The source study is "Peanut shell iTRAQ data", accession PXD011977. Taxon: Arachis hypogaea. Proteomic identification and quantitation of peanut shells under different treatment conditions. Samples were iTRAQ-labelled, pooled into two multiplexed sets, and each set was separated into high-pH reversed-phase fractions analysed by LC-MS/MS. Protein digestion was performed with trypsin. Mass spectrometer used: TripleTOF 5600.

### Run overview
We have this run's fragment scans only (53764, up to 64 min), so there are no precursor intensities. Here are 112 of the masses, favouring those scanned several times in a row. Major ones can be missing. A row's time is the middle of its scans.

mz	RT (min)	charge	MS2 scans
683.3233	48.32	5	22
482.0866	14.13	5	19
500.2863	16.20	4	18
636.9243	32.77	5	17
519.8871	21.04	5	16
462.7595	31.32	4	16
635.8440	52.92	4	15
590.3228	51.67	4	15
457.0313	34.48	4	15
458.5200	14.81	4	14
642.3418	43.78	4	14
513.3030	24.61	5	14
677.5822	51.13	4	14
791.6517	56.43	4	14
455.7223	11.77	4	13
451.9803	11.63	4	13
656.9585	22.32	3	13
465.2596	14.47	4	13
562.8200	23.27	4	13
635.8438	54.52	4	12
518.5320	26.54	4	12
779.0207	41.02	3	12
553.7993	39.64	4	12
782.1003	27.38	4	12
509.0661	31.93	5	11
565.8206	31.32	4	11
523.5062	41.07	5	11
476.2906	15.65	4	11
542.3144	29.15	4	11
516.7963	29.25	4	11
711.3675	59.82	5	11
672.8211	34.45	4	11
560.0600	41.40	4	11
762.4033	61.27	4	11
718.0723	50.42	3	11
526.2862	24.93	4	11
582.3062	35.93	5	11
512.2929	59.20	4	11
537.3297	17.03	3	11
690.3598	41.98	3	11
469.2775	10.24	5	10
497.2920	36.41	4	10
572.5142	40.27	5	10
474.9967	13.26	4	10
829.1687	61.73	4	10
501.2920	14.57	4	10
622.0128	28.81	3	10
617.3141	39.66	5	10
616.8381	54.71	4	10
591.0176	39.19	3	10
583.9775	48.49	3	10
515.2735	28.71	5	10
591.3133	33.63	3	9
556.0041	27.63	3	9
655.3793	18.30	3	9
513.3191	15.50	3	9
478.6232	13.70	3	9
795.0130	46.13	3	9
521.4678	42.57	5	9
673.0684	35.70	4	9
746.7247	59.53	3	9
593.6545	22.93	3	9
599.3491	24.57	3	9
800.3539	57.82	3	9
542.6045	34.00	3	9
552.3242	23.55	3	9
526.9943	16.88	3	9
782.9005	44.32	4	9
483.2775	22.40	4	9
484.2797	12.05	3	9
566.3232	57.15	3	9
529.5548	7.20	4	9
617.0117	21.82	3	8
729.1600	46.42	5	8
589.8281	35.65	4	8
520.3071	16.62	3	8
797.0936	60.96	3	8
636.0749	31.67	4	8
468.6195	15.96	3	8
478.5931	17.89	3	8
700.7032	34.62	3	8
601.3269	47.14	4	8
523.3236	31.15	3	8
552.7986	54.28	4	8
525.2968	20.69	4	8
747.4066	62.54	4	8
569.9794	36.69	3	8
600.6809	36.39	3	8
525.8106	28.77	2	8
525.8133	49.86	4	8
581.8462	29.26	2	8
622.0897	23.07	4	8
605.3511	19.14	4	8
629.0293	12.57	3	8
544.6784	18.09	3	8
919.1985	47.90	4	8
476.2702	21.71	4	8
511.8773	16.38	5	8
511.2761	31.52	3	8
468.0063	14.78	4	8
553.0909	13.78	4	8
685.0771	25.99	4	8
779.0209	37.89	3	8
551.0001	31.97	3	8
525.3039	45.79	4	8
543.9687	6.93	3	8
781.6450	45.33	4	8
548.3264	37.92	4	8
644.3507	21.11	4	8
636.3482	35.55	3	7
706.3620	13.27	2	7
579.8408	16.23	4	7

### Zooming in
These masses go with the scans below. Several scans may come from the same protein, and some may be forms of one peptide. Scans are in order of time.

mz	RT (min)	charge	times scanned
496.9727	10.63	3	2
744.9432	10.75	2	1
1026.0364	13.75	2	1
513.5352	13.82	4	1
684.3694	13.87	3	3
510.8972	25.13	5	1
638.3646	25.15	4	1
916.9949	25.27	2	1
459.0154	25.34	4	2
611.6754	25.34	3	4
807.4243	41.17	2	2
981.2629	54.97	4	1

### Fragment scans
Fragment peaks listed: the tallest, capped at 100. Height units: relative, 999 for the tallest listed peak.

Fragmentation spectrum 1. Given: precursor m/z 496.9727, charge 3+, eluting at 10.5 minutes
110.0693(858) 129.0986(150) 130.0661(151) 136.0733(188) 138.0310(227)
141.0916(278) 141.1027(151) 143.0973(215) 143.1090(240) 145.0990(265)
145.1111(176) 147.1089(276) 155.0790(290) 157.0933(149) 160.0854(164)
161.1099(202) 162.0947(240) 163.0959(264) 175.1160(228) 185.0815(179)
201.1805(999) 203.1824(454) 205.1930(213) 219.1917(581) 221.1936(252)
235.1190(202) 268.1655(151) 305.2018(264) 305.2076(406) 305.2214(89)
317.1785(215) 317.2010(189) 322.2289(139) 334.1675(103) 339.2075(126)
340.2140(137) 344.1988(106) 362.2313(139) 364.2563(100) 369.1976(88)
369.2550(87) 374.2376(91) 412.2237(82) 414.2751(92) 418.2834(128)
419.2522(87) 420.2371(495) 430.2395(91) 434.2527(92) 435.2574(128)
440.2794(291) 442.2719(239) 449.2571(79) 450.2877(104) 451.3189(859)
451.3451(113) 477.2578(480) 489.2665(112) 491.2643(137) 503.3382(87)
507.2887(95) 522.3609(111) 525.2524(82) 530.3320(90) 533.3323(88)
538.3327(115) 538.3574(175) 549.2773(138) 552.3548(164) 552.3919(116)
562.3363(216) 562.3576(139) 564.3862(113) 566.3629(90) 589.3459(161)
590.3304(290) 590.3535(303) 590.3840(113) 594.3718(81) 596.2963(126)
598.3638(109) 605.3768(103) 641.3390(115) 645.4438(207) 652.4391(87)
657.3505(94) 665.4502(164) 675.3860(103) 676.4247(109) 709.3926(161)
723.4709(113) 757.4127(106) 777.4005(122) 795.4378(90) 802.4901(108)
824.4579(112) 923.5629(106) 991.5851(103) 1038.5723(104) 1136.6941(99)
Explained peaks: 451.3189 -> y1, 552.3548 -> y2, 665.4502 -> y3, 450.2877 -> y5++, 420.2371 -> b1, 477.2578 -> b2, 590.3535 -> b3, 824.4579 -> b5, 1038.5723 -> b7, 562.3576 -> a3, 268.1655 -> GIP internal, 110.0693 -> immonium H
Peptide: (itraq8)-DGIPHLTK(itraq8)
Confidence: 98%
Protein: D-3-phosphoglycerate dehydrogenase (Ahy_B09g099960, A0A444XV99)

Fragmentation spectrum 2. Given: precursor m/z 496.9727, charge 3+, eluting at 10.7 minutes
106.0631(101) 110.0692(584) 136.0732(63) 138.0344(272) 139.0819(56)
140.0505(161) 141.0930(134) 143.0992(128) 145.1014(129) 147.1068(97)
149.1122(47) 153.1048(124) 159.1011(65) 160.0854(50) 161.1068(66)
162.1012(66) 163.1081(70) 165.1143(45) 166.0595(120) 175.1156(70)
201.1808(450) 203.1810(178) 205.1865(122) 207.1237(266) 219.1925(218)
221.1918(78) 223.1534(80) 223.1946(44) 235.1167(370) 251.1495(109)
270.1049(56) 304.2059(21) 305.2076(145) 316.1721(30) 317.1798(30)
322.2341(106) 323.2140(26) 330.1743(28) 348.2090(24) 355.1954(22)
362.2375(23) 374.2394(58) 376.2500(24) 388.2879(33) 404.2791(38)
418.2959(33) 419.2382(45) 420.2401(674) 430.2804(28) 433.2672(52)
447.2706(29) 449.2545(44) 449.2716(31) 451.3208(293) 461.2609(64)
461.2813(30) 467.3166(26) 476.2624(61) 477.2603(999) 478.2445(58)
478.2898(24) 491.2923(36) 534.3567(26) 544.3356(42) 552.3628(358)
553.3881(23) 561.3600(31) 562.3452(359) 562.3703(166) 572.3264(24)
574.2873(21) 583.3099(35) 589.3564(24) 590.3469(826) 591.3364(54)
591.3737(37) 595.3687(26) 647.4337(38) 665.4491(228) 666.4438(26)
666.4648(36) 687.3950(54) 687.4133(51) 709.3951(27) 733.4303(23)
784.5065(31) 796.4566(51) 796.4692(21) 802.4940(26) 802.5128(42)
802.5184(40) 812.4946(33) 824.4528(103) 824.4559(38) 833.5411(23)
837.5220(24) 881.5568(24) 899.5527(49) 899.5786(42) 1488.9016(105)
The same precursor as scan 1 and at about the same time. Shared peaks include scan 1's b1, b2, b3, b5, y1, y2 and y3.
Explained peaks: 451.3208 -> y1, 552.3628 -> y2, 665.4491 -> y3, 802.5128 -> y4, 899.5527 -> y5, 420.2401 -> b1, 477.2603 -> b2, 590.3469 -> b3, 687.3950 -> b4, 824.4559 -> b5, 534.3567 -> y2-H2O, 647.4337 -> y3-H2O, 784.5065 -> y4-H2O, 881.5568 -> y5-H2O, 572.3264 -> b3-H2O, 449.2716 -> a2, 562.3452 -> a3, 796.4566 -> a5, 491.2923 -> precursor-NH3+++, 1488.9016 -> precursor, 207.1237 -> PH-CO internal, 223.1534 -> HL-CO internal, 235.1167 -> PH internal, 251.1495 -> HL internal, 110.0692 -> immonium H
Peptide: (itraq8)-DGIPHLTK(itraq8)
Confidence: 99%
Protein: D-3-phosphoglycerate dehydrogenase (Ahy_B09g099960, A0A444XV99)

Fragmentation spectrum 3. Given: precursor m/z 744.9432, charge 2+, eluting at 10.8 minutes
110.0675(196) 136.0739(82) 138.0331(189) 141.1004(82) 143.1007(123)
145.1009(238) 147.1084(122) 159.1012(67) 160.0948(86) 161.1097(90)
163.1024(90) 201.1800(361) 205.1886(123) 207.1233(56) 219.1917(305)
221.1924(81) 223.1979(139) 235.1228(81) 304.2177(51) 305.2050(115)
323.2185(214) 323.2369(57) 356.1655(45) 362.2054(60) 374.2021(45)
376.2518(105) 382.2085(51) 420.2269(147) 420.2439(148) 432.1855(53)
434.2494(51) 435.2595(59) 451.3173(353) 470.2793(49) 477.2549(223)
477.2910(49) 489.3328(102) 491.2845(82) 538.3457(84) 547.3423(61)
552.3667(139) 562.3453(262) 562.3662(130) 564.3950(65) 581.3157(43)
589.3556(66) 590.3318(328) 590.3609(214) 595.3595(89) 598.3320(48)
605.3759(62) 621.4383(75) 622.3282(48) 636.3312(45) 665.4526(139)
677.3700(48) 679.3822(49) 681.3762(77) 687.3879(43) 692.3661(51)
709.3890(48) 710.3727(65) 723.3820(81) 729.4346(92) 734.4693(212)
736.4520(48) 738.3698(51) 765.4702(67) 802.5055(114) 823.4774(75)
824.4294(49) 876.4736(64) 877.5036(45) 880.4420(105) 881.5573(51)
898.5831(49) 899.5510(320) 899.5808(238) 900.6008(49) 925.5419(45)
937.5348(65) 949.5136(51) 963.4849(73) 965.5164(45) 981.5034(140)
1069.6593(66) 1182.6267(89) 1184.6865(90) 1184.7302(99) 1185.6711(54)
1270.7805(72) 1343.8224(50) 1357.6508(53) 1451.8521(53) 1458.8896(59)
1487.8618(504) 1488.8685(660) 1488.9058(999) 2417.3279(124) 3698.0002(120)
Same neutral mass as scan 1, at another charge and at about the same time. The peaks in common include that scan's b1, b2, y1, y2 and y3.
Explained peaks: 451.3173 -> y1, 552.3667 -> y2, 665.4526 -> y3, 802.5055 -> y4, 899.5510 -> y5, 1069.6593 -> y7, 420.2439 -> b1, 477.2549 -> b2, 590.3318 -> b3, 687.3879 -> b4, 937.5348 -> b6, 881.5573 -> y5-H2O, 562.3453 -> a3, 736.4520 -> precursor-NH3++
Peptide: (itraq8)-DGIPHLTK(itraq8)
Confidence: 99%
Protein: D-3-phosphoglycerate dehydrogenase (Ahy_B09g099960, A0A444XV99)

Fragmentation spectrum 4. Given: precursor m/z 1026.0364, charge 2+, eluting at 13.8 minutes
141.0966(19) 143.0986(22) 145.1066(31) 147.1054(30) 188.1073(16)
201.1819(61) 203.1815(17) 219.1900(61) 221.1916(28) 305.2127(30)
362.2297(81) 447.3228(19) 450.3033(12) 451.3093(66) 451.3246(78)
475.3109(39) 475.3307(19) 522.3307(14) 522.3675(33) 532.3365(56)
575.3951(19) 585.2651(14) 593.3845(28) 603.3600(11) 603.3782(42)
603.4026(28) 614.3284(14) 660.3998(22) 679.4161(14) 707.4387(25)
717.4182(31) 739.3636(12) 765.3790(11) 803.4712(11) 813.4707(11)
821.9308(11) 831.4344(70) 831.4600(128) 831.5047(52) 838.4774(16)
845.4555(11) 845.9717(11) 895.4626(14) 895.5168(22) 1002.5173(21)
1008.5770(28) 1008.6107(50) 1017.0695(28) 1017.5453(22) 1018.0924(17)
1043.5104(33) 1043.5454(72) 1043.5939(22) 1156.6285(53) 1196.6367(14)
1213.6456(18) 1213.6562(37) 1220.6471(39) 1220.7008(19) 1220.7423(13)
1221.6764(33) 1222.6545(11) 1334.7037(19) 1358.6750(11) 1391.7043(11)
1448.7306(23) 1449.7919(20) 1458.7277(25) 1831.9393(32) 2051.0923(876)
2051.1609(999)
Explained peaks: 451.3246 -> y1, 593.3845 -> y3, 707.4387 -> y4, 838.4774 -> y5, 1008.5770 -> y7, 1220.6471 -> y9, 1334.7037 -> y10, 1391.7043 -> y11, 1448.7306 -> y12, 845.4555 -> y15++, 362.2297 -> b1, 475.3109 -> b2, 532.3365 -> b3, 603.3782 -> b4, 660.3998 -> b5, 717.4182 -> b6, 831.4600 -> b7, 1043.5454 -> b9, 1156.6285 -> b10, 1213.6456 -> b11, 1458.7277 -> b13, 1196.6367 -> b11-NH3, 447.3228 -> a2, 803.4712 -> a7, 1017.0695 -> precursor-H2O++, 1017.5453 -> precursor-NH3++, 305.2127 -> whole tag
Peptide: (itraq8)-GLGAGGNPDIGMNAAK(itraq8)
Confidence: 99%
Protein: Uncharacterized protein (Ahy_A06g028190, A0A445CQH5)

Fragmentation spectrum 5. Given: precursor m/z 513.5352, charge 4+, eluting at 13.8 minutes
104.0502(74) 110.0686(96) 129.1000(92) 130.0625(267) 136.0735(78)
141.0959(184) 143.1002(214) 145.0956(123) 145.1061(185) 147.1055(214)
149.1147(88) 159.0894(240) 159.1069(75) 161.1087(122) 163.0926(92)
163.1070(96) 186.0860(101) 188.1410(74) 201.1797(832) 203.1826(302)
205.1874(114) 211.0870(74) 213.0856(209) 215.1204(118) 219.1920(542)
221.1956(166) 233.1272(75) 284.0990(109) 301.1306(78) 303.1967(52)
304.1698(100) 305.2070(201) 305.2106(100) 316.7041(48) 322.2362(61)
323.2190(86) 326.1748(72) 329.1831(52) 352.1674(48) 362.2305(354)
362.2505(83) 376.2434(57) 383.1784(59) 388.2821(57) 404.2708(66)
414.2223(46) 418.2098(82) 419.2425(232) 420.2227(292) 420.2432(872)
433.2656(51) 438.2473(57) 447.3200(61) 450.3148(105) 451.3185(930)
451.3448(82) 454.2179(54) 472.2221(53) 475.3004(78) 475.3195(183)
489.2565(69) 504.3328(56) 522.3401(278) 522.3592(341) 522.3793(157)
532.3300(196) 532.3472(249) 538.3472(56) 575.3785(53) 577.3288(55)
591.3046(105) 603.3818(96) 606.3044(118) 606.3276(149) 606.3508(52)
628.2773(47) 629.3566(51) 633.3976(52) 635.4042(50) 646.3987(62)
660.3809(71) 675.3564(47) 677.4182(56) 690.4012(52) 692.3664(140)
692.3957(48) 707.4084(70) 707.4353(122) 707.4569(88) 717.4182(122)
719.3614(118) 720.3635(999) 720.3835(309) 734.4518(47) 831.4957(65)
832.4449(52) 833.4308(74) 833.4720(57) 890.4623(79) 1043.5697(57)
Same neutral mass as scan 4, at another charge and at about the same time. Recurring here: scan 4's b1, b2, b3, b4, b6, y1 and y4.
Explained peaks: 451.3185 -> y1, 522.3592 -> y2, 707.4353 -> y4, 362.2305 -> b1, 475.3195 -> b2, 532.3472 -> b3, 603.3818 -> b4, 717.4182 -> b6, 575.3785 -> y3-H2O, 690.4012 -> y4-NH3, 447.3200 -> a2, 104.0502 -> immonium M, 305.2106 -> whole tag
Peptide: (itraq8)-GLGAGGNPDIGMNAAK(itraq8)
Confidence: 99%
Protein: Uncharacterized protein (Ahy_A06g028190, A0A445CQH5)

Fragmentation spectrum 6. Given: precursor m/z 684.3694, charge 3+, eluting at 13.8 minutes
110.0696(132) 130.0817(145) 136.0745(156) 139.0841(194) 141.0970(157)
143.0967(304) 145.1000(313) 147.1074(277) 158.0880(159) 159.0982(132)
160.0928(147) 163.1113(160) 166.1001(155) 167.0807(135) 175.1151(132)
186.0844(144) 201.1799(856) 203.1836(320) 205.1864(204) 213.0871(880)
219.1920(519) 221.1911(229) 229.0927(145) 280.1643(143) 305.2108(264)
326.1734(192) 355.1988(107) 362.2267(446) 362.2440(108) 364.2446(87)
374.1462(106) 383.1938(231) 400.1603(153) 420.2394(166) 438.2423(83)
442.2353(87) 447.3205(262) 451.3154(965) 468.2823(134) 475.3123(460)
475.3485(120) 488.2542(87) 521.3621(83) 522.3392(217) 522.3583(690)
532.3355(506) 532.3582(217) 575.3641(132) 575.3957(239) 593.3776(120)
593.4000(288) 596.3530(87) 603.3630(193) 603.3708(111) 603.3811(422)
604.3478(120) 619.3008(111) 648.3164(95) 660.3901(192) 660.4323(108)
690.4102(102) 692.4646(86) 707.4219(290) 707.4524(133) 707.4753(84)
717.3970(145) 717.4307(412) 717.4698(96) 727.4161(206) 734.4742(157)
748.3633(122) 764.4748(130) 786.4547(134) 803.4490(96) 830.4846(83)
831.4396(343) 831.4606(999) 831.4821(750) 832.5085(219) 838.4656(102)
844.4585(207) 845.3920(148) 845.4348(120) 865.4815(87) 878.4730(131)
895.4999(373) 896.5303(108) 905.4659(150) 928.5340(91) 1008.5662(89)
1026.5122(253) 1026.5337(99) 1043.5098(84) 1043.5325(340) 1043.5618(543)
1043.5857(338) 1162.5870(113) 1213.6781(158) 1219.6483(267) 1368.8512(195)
Same neutral mass as scan 5, in a different charge state and at about the same time. Recurring here: that scan's b1, b2, b3, b4, b6, y1, y2 and y4.
Explained peaks: 451.3154 -> y1, 522.3583 -> y2, 593.4000 -> y3, 707.4219 -> y4, 838.4656 -> y5, 895.4999 -> y6, 1008.5662 -> y7, 845.4348 -> y15++, 362.2267 -> b1, 475.3123 -> b2, 532.3355 -> b3, 603.3811 -> b4, 660.3901 -> b5, 717.4307 -> b6, 831.4606 -> b7, 1043.5325 -> b9, 690.4102 -> y4-NH3, 878.4730 -> y6-NH3, 1026.5122 -> b9-NH3, 447.3205 -> a2, 186.0844 -> GAG internal, 229.0927 -> GGN internal, 374.1462 -> GMNA internal, 305.2108 -> whole tag
Peptide: (itraq8)-GLGAGGNPDIGMNAAK(itraq8)
Confidence: 99%
Protein: Uncharacterized protein (Ahy_A06g028190, A0A445CQH5)

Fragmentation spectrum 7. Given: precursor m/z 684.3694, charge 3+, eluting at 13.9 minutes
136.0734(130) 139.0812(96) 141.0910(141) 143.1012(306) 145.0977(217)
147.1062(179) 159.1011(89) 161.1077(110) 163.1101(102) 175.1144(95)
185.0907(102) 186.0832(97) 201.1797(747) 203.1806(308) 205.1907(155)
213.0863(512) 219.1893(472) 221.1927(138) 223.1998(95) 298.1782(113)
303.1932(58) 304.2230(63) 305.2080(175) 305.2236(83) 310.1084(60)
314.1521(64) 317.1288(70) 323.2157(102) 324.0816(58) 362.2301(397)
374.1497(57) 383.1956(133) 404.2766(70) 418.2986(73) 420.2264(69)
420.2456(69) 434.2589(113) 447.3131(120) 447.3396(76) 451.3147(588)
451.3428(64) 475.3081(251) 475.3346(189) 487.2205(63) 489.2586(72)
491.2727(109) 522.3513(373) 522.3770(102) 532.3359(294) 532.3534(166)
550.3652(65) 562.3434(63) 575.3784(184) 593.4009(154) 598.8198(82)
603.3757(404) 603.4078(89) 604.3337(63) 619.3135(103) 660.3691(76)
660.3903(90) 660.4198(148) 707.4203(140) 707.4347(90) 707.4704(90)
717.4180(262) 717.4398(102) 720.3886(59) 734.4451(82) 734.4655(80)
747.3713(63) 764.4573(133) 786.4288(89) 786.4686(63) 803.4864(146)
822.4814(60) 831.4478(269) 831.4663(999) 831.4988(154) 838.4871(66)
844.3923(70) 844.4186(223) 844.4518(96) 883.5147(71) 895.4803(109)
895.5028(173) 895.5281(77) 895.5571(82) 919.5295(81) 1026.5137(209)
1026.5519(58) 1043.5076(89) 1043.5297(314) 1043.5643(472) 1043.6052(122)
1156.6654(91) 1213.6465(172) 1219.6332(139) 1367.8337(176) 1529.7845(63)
The same precursor as scan 6 and at about the same time. Recurring here: scan 6's b6, b7, b9, y1, y2, y3, y4 and y6.
Explained peaks: 451.3147 -> y1, 522.3513 -> y2, 593.4009 -> y3, 707.4347 -> y4, 838.4871 -> y5, 895.5028 -> y6, 362.2301 -> b1, 532.3359 -> b3, 603.3757 -> b4, 660.3903 -> b5, 717.4180 -> b6, 831.4663 -> b7, 1043.5297 -> b9, 1213.6465 -> b11, 1529.7845 -> b14, 575.3784 -> y3-H2O, 1026.5137 -> b9-NH3, 317.1288 -> MNA internal, 374.1497 -> GMNA internal
Peptide: (itraq8)-GLGAGGNPDIGMNAAK(itraq8)
Confidence: 99%
Protein: Uncharacterized protein (Ahy_A06g028190, A0A445CQH5)

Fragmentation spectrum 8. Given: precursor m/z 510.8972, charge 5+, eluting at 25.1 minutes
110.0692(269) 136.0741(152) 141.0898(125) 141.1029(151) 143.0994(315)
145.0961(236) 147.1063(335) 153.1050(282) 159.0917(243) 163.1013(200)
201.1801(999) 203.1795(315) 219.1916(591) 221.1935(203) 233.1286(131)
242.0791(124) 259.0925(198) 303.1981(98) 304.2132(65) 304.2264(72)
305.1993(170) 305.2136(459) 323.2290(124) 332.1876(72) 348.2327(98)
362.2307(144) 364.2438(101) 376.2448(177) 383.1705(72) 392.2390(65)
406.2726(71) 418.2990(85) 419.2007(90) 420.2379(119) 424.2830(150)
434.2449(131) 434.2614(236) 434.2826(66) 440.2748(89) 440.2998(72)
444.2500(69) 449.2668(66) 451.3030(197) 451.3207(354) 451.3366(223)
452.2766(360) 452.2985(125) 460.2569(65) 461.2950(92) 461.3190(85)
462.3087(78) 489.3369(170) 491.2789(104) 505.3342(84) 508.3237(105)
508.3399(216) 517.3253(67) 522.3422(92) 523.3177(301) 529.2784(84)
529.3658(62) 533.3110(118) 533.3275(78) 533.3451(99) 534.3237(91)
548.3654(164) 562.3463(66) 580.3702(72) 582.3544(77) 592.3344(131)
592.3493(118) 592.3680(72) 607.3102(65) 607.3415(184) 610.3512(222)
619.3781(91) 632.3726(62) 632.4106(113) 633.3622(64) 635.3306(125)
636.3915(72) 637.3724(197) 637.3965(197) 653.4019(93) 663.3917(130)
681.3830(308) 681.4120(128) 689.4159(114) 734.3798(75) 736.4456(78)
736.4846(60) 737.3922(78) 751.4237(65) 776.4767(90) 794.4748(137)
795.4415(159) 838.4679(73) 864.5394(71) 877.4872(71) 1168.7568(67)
Explained peaks: 451.3207 -> y1, 508.3399 -> y2, 637.3724 -> y3, 736.4456 -> y4, 1168.7568 -> y5, 452.2766 -> b1, 523.3177 -> b2, 610.3512 -> b3, 681.3830 -> b4, 794.4748 -> b5, 619.3781 -> y3-H2O, 632.4106 -> y6-H2O++, 592.3344 -> b3-H2O, 424.2830 -> a1, 582.3544 -> a3, 305.2136 -> whole tag
Peptide: (itraq8)-FASAISDSGEIK(itraq8)VEGK(itraq8)
Confidence: 99%
Protein: D-3-phosphoglycerate dehydrogenase (Ahy_B09g099960, A0A444XV99)

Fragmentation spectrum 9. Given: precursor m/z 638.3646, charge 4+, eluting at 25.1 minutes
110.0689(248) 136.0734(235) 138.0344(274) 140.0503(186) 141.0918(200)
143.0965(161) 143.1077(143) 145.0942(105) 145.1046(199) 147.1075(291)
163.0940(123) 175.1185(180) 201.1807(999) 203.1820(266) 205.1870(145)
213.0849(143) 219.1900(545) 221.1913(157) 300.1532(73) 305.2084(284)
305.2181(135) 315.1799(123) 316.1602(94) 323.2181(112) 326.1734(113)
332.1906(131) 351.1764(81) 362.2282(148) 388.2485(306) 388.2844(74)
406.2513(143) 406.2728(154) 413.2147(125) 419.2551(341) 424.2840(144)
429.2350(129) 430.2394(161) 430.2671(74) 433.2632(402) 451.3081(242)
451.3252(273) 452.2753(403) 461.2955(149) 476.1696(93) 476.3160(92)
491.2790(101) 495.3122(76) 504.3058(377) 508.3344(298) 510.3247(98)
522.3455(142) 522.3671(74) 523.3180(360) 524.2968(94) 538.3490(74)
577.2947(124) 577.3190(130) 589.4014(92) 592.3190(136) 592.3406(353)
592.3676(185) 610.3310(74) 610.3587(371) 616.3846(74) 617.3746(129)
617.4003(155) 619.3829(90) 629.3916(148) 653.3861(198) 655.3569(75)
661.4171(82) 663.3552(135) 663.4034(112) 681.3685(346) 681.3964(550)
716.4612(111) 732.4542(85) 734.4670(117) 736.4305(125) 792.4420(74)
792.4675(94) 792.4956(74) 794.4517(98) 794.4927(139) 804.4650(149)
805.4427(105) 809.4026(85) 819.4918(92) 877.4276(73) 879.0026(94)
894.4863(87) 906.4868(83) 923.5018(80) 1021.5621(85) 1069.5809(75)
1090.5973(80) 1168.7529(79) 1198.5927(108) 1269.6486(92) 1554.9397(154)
Same neutral mass as scan 8, at another charge and at about the same time. The peaks in common include that scan's b1, b2, b3, b4, y1, y2 and y5.
Explained peaks: 451.3252 -> y1, 508.3344 -> y2, 1168.7529 -> y5, 734.4670 -> y8++, 1554.9397 -> y9, 879.0026 -> y11++, 452.2753 -> b1, 523.3180 -> b2, 610.3587 -> b3, 681.3964 -> b4, 1269.6486 -> b10, 619.3829 -> y3-H2O, 592.3406 -> b3-H2O, 424.2840 -> a1
Peptide: (itraq8)-FASAISDSGEIK(itraq8)VEGK(itraq8)
Confidence: 99%
Protein: D-3-phosphoglycerate dehydrogenase (Ahy_B09g099960, A0A444XV99)

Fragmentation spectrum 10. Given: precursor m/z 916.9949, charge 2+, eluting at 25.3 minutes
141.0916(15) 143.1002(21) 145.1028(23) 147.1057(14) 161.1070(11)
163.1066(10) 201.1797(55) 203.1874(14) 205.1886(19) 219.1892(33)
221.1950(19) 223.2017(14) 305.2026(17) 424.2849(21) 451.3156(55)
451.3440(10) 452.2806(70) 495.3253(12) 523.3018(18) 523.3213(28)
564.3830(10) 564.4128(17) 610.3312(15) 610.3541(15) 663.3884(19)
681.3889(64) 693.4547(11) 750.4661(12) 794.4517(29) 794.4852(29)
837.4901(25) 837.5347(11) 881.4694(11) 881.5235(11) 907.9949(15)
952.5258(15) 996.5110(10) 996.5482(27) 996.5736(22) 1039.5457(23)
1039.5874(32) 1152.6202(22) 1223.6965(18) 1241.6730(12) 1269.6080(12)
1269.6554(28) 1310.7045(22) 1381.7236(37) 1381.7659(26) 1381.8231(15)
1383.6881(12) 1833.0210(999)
Against scan 9, this peptide measures about 717.45 Da lighter. The peaks in common include scan 9's b1, b2, b3, b4 and y1. Moved by the same mass: that scan's y9 to 837.4901 (y5 here).
Explained peaks: 451.3156 -> y1, 564.4128 -> y2, 693.4547 -> y3, 750.4661 -> y4, 837.4901 -> y5, 952.5258 -> y6, 1039.5457 -> y7, 1152.6202 -> y8, 1223.6965 -> y9, 1310.7045 -> y10, 1381.7659 -> y11, 452.2806 -> b1, 523.3213 -> b2, 610.3541 -> b3, 681.3889 -> b4, 794.4852 -> b5, 996.5482 -> b7, 1269.6080 -> b10, 663.3884 -> b4-H2O, 424.2849 -> a1, 495.3253 -> a2, 907.9949 -> precursor-H2O++, 1833.0210 -> precursor
Peptide: (itraq8)-FASAISDSGEIK(itraq8)
Confidence: 99%
Protein: D-3-phosphoglycerate dehydrogenase (Ahy_B09g099960, A0A444XV99)

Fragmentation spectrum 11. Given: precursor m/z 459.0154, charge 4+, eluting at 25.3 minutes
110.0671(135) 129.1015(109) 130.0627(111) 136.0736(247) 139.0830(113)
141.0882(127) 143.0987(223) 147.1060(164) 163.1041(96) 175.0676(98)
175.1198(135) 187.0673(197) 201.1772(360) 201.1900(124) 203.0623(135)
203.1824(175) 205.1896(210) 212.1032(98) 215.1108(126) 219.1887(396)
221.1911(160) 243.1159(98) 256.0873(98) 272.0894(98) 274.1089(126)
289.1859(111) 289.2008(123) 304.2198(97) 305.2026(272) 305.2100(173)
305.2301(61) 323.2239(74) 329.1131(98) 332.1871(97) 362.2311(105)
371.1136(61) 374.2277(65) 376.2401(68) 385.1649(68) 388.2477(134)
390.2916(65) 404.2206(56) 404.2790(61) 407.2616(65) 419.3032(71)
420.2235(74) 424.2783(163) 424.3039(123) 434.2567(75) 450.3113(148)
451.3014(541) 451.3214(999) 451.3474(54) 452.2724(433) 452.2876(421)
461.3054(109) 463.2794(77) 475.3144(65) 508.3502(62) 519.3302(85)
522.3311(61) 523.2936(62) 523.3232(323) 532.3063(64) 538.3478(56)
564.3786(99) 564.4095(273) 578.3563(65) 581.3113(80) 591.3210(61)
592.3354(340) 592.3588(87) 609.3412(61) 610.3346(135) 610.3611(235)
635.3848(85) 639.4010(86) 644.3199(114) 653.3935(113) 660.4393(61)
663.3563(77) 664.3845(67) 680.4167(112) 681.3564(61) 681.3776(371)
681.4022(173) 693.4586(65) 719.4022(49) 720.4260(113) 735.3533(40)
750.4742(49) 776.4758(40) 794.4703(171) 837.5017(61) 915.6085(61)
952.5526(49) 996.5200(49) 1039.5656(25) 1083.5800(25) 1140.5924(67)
The same neutral mass as scan 10, in a different charge state and at about the same time. Recurring here: scan 10's b4, b5, y1, y2, y3, y4, y5 and y7.
Explained peaks: 451.3214 -> y1, 564.4095 -> y2, 693.4586 -> y3, 750.4742 -> y4, 837.5017 -> y5, 952.5526 -> y6, 1039.5656 -> y7, 452.2876 -> b1, 523.3232 -> b2, 610.3611 -> b3, 681.3776 -> b4, 794.4703 -> b5, 996.5200 -> b7, 1083.5800 -> b8, 1140.5924 -> b9, 592.3354 -> b3-H2O, 776.4758 -> b5-H2O, 424.2783 -> a1, 653.3935 -> a4
Peptide: (itraq8)-FASAISDSGEIK(itraq8)
Confidence: 99%
Protein: D-3-phosphoglycerate dehydrogenase (Ahy_B09g099960, A0A444XV99)

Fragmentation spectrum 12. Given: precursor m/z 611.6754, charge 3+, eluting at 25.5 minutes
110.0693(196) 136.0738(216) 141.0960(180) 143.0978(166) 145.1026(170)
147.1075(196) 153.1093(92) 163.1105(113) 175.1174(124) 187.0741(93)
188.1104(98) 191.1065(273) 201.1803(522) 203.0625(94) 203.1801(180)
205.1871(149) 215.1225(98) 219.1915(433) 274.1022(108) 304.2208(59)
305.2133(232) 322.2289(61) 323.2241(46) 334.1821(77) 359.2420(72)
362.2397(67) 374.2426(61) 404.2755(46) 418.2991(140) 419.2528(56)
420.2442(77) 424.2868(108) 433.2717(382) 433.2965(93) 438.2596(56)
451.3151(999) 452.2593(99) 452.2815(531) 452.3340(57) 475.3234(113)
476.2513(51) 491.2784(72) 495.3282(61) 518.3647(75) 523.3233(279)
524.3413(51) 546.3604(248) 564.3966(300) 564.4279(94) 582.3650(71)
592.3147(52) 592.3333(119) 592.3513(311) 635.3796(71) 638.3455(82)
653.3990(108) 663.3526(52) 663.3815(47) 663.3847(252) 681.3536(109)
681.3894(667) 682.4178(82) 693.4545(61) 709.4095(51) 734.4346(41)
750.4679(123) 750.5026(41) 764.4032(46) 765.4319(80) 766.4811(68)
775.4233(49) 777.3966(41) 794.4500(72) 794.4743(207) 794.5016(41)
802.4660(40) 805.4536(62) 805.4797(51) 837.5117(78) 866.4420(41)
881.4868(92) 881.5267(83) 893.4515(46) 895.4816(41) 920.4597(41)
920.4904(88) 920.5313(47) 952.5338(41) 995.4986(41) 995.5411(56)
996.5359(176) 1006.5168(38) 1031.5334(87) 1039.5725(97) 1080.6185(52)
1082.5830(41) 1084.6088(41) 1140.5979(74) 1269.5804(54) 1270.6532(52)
The same neutral mass as scan 11, at another charge and at about the same time. Shared peaks include that scan's b9, y1, y2, y3, y4, y5, y6 and y7.
Explained peaks: 451.3151 -> y1, 564.3966 -> y2, 693.4545 -> y3, 750.4679 -> y4, 837.5117 -> y5, 419.2528 -> y5++, 952.5338 -> y6, 1039.5725 -> y7, 452.2815 -> b1, 523.3233 -> b2, 681.3894 -> b4, 794.4743 -> b5, 881.4868 -> b6, 996.5359 -> b7, 1140.5979 -> b9, 592.3333 -> b3-H2O, 663.3815 -> b4-H2O, 424.2868 -> a1, 495.3282 -> a2, 582.3650 -> a3, 653.3990 -> a4, 766.4811 -> a5, 274.1022 -> SGE internal, 305.2133 -> whole tag
Peptide: (itraq8)-FASAISDSGEIK(itraq8)
Confidence: 99%
Protein: D-3-phosphoglycerate dehydrogenase (Ahy_B09g099960, A0A444XV99)

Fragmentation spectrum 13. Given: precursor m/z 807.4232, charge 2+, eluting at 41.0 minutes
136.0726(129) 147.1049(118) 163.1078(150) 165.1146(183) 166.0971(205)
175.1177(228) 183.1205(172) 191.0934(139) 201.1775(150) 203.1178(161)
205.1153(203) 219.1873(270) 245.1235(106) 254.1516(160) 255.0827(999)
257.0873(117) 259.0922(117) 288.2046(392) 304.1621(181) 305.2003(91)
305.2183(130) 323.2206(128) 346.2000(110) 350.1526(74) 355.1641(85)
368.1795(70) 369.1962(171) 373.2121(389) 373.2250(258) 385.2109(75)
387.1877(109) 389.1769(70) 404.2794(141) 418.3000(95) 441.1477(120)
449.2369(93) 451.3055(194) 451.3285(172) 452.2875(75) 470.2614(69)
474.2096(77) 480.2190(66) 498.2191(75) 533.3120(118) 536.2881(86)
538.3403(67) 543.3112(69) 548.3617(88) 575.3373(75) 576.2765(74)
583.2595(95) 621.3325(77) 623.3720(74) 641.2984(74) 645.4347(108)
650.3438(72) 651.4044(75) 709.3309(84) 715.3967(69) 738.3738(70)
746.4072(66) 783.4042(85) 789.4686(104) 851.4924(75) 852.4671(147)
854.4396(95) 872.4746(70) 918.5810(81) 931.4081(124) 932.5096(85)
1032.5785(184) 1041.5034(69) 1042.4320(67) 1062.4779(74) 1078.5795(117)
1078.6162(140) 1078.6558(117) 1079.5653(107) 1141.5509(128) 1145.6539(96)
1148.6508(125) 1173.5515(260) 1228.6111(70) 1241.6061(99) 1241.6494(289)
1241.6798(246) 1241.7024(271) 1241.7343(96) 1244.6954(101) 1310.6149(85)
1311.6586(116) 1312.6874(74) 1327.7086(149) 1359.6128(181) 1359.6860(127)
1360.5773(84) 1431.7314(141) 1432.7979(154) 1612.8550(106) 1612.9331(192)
Explained peaks: no assignments
Peptide: no confident match

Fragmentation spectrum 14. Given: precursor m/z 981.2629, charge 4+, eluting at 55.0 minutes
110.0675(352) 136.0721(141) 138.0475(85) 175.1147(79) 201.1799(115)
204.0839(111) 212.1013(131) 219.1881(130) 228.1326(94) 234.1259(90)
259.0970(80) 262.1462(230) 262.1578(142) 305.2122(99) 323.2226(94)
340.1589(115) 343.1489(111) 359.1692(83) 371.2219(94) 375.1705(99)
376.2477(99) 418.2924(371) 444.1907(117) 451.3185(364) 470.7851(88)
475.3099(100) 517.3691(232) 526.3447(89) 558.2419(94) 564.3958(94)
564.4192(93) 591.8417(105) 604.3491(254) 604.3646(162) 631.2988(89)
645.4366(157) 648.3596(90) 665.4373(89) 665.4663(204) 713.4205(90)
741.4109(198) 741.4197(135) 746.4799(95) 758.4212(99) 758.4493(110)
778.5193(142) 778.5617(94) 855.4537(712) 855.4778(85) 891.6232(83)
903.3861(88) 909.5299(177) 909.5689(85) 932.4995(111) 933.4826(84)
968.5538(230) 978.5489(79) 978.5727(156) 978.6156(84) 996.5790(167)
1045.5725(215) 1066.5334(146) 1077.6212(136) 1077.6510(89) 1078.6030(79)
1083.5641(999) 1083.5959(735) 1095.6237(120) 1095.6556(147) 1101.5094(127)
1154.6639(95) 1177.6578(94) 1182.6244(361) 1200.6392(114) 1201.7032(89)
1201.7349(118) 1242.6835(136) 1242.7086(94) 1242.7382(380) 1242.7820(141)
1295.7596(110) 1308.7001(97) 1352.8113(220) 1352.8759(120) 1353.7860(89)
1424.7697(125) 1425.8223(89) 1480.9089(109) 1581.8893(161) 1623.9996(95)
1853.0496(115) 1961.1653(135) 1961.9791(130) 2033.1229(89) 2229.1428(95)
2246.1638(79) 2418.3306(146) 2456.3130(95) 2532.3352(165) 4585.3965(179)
Explained peaks: 451.3185 -> y1, 564.3958 -> y2, 665.4373 -> y3, 778.5193 -> y4, 891.6232 -> y5, 1352.8113 -> y9, 418.2924 -> b1, 517.3691 -> b2, 645.4366 -> b3, 746.4799 -> b4, 909.5299 -> b5, 996.5790 -> b6, 1095.6237 -> b7, 1242.7086 -> b8, 1581.8893 -> b11, 978.5489 -> b6-H2O, 1077.6212 -> b7-H2O, 1078.6030 -> b7-NH3, 305.2122 -> whole tag
Peptide: (itraq8)-LVQTYSVFPNQMETSDVVVQPYNSLLTLK(itraq8)
Confidence: 99%
Protein: Tubulin gamma chain (Ahy_A03g014776, A0A445A3R0)

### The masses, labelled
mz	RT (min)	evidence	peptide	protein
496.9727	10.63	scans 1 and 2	(itraq8)-DGIPHLTK(itraq8)	D-3-phosphoglycerate dehydrogenase (A0A444XV99)
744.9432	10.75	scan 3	(itraq8)-DGIPHLTK(itraq8)	D-3-phosphoglycerate dehydrogenase (A0A444XV99)
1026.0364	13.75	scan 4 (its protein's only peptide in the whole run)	(itraq8)-GLGAGGNPDIGMNAAK(itraq8)	Uncharacterized protein (A0A445CQH5) (rests on one peptide)
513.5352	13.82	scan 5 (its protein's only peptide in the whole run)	(itraq8)-GLGAGGNPDIGMNAAK(itraq8)	Uncharacterized protein (A0A445CQH5) (rests on one peptide)
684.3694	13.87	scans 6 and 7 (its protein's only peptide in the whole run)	(itraq8)-GLGAGGNPDIGMNAAK(itraq8)	Uncharacterized protein (A0A445CQH5) (rests on one peptide)
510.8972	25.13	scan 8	(itraq8)-FASAISDSGEIK(itraq8)VEGK(itraq8)	D-3-phosphoglycerate dehydrogenase (A0A444XV99)
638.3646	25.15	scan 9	(itraq8)-FASAISDSGEIK(itraq8)VEGK(itraq8)	D-3-phosphoglycerate dehydrogenase (A0A444XV99)
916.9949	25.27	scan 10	(itraq8)-FASAISDSGEIK(itraq8)	D-3-phosphoglycerate dehydrogenase (A0A444XV99)
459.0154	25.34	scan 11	(itraq8)-FASAISDSGEIK(itraq8)	D-3-phosphoglycerate dehydrogenase (A0A444XV99)
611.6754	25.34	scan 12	(itraq8)-FASAISDSGEIK(itraq8)	D-3-phosphoglycerate dehydrogenase (A0A444XV99)
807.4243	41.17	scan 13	not assigned	-
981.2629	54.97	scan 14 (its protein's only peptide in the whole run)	(itraq8)-LVQTYSVFPNQMETSDVVVQPYNSLLTLK(itraq8)	Tubulin gamma chain (A0A445A3R0) (rests on one peptide)

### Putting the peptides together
- Scans 1, 2, 3, 8, 9, 10, 11 and 12: 3 peptides of D-3-phosphoglycerate dehydrogenase (Ahy_B09g099960, A0A444XV99). These scans cover residues 488-503 and 506-513 of its 599 residues.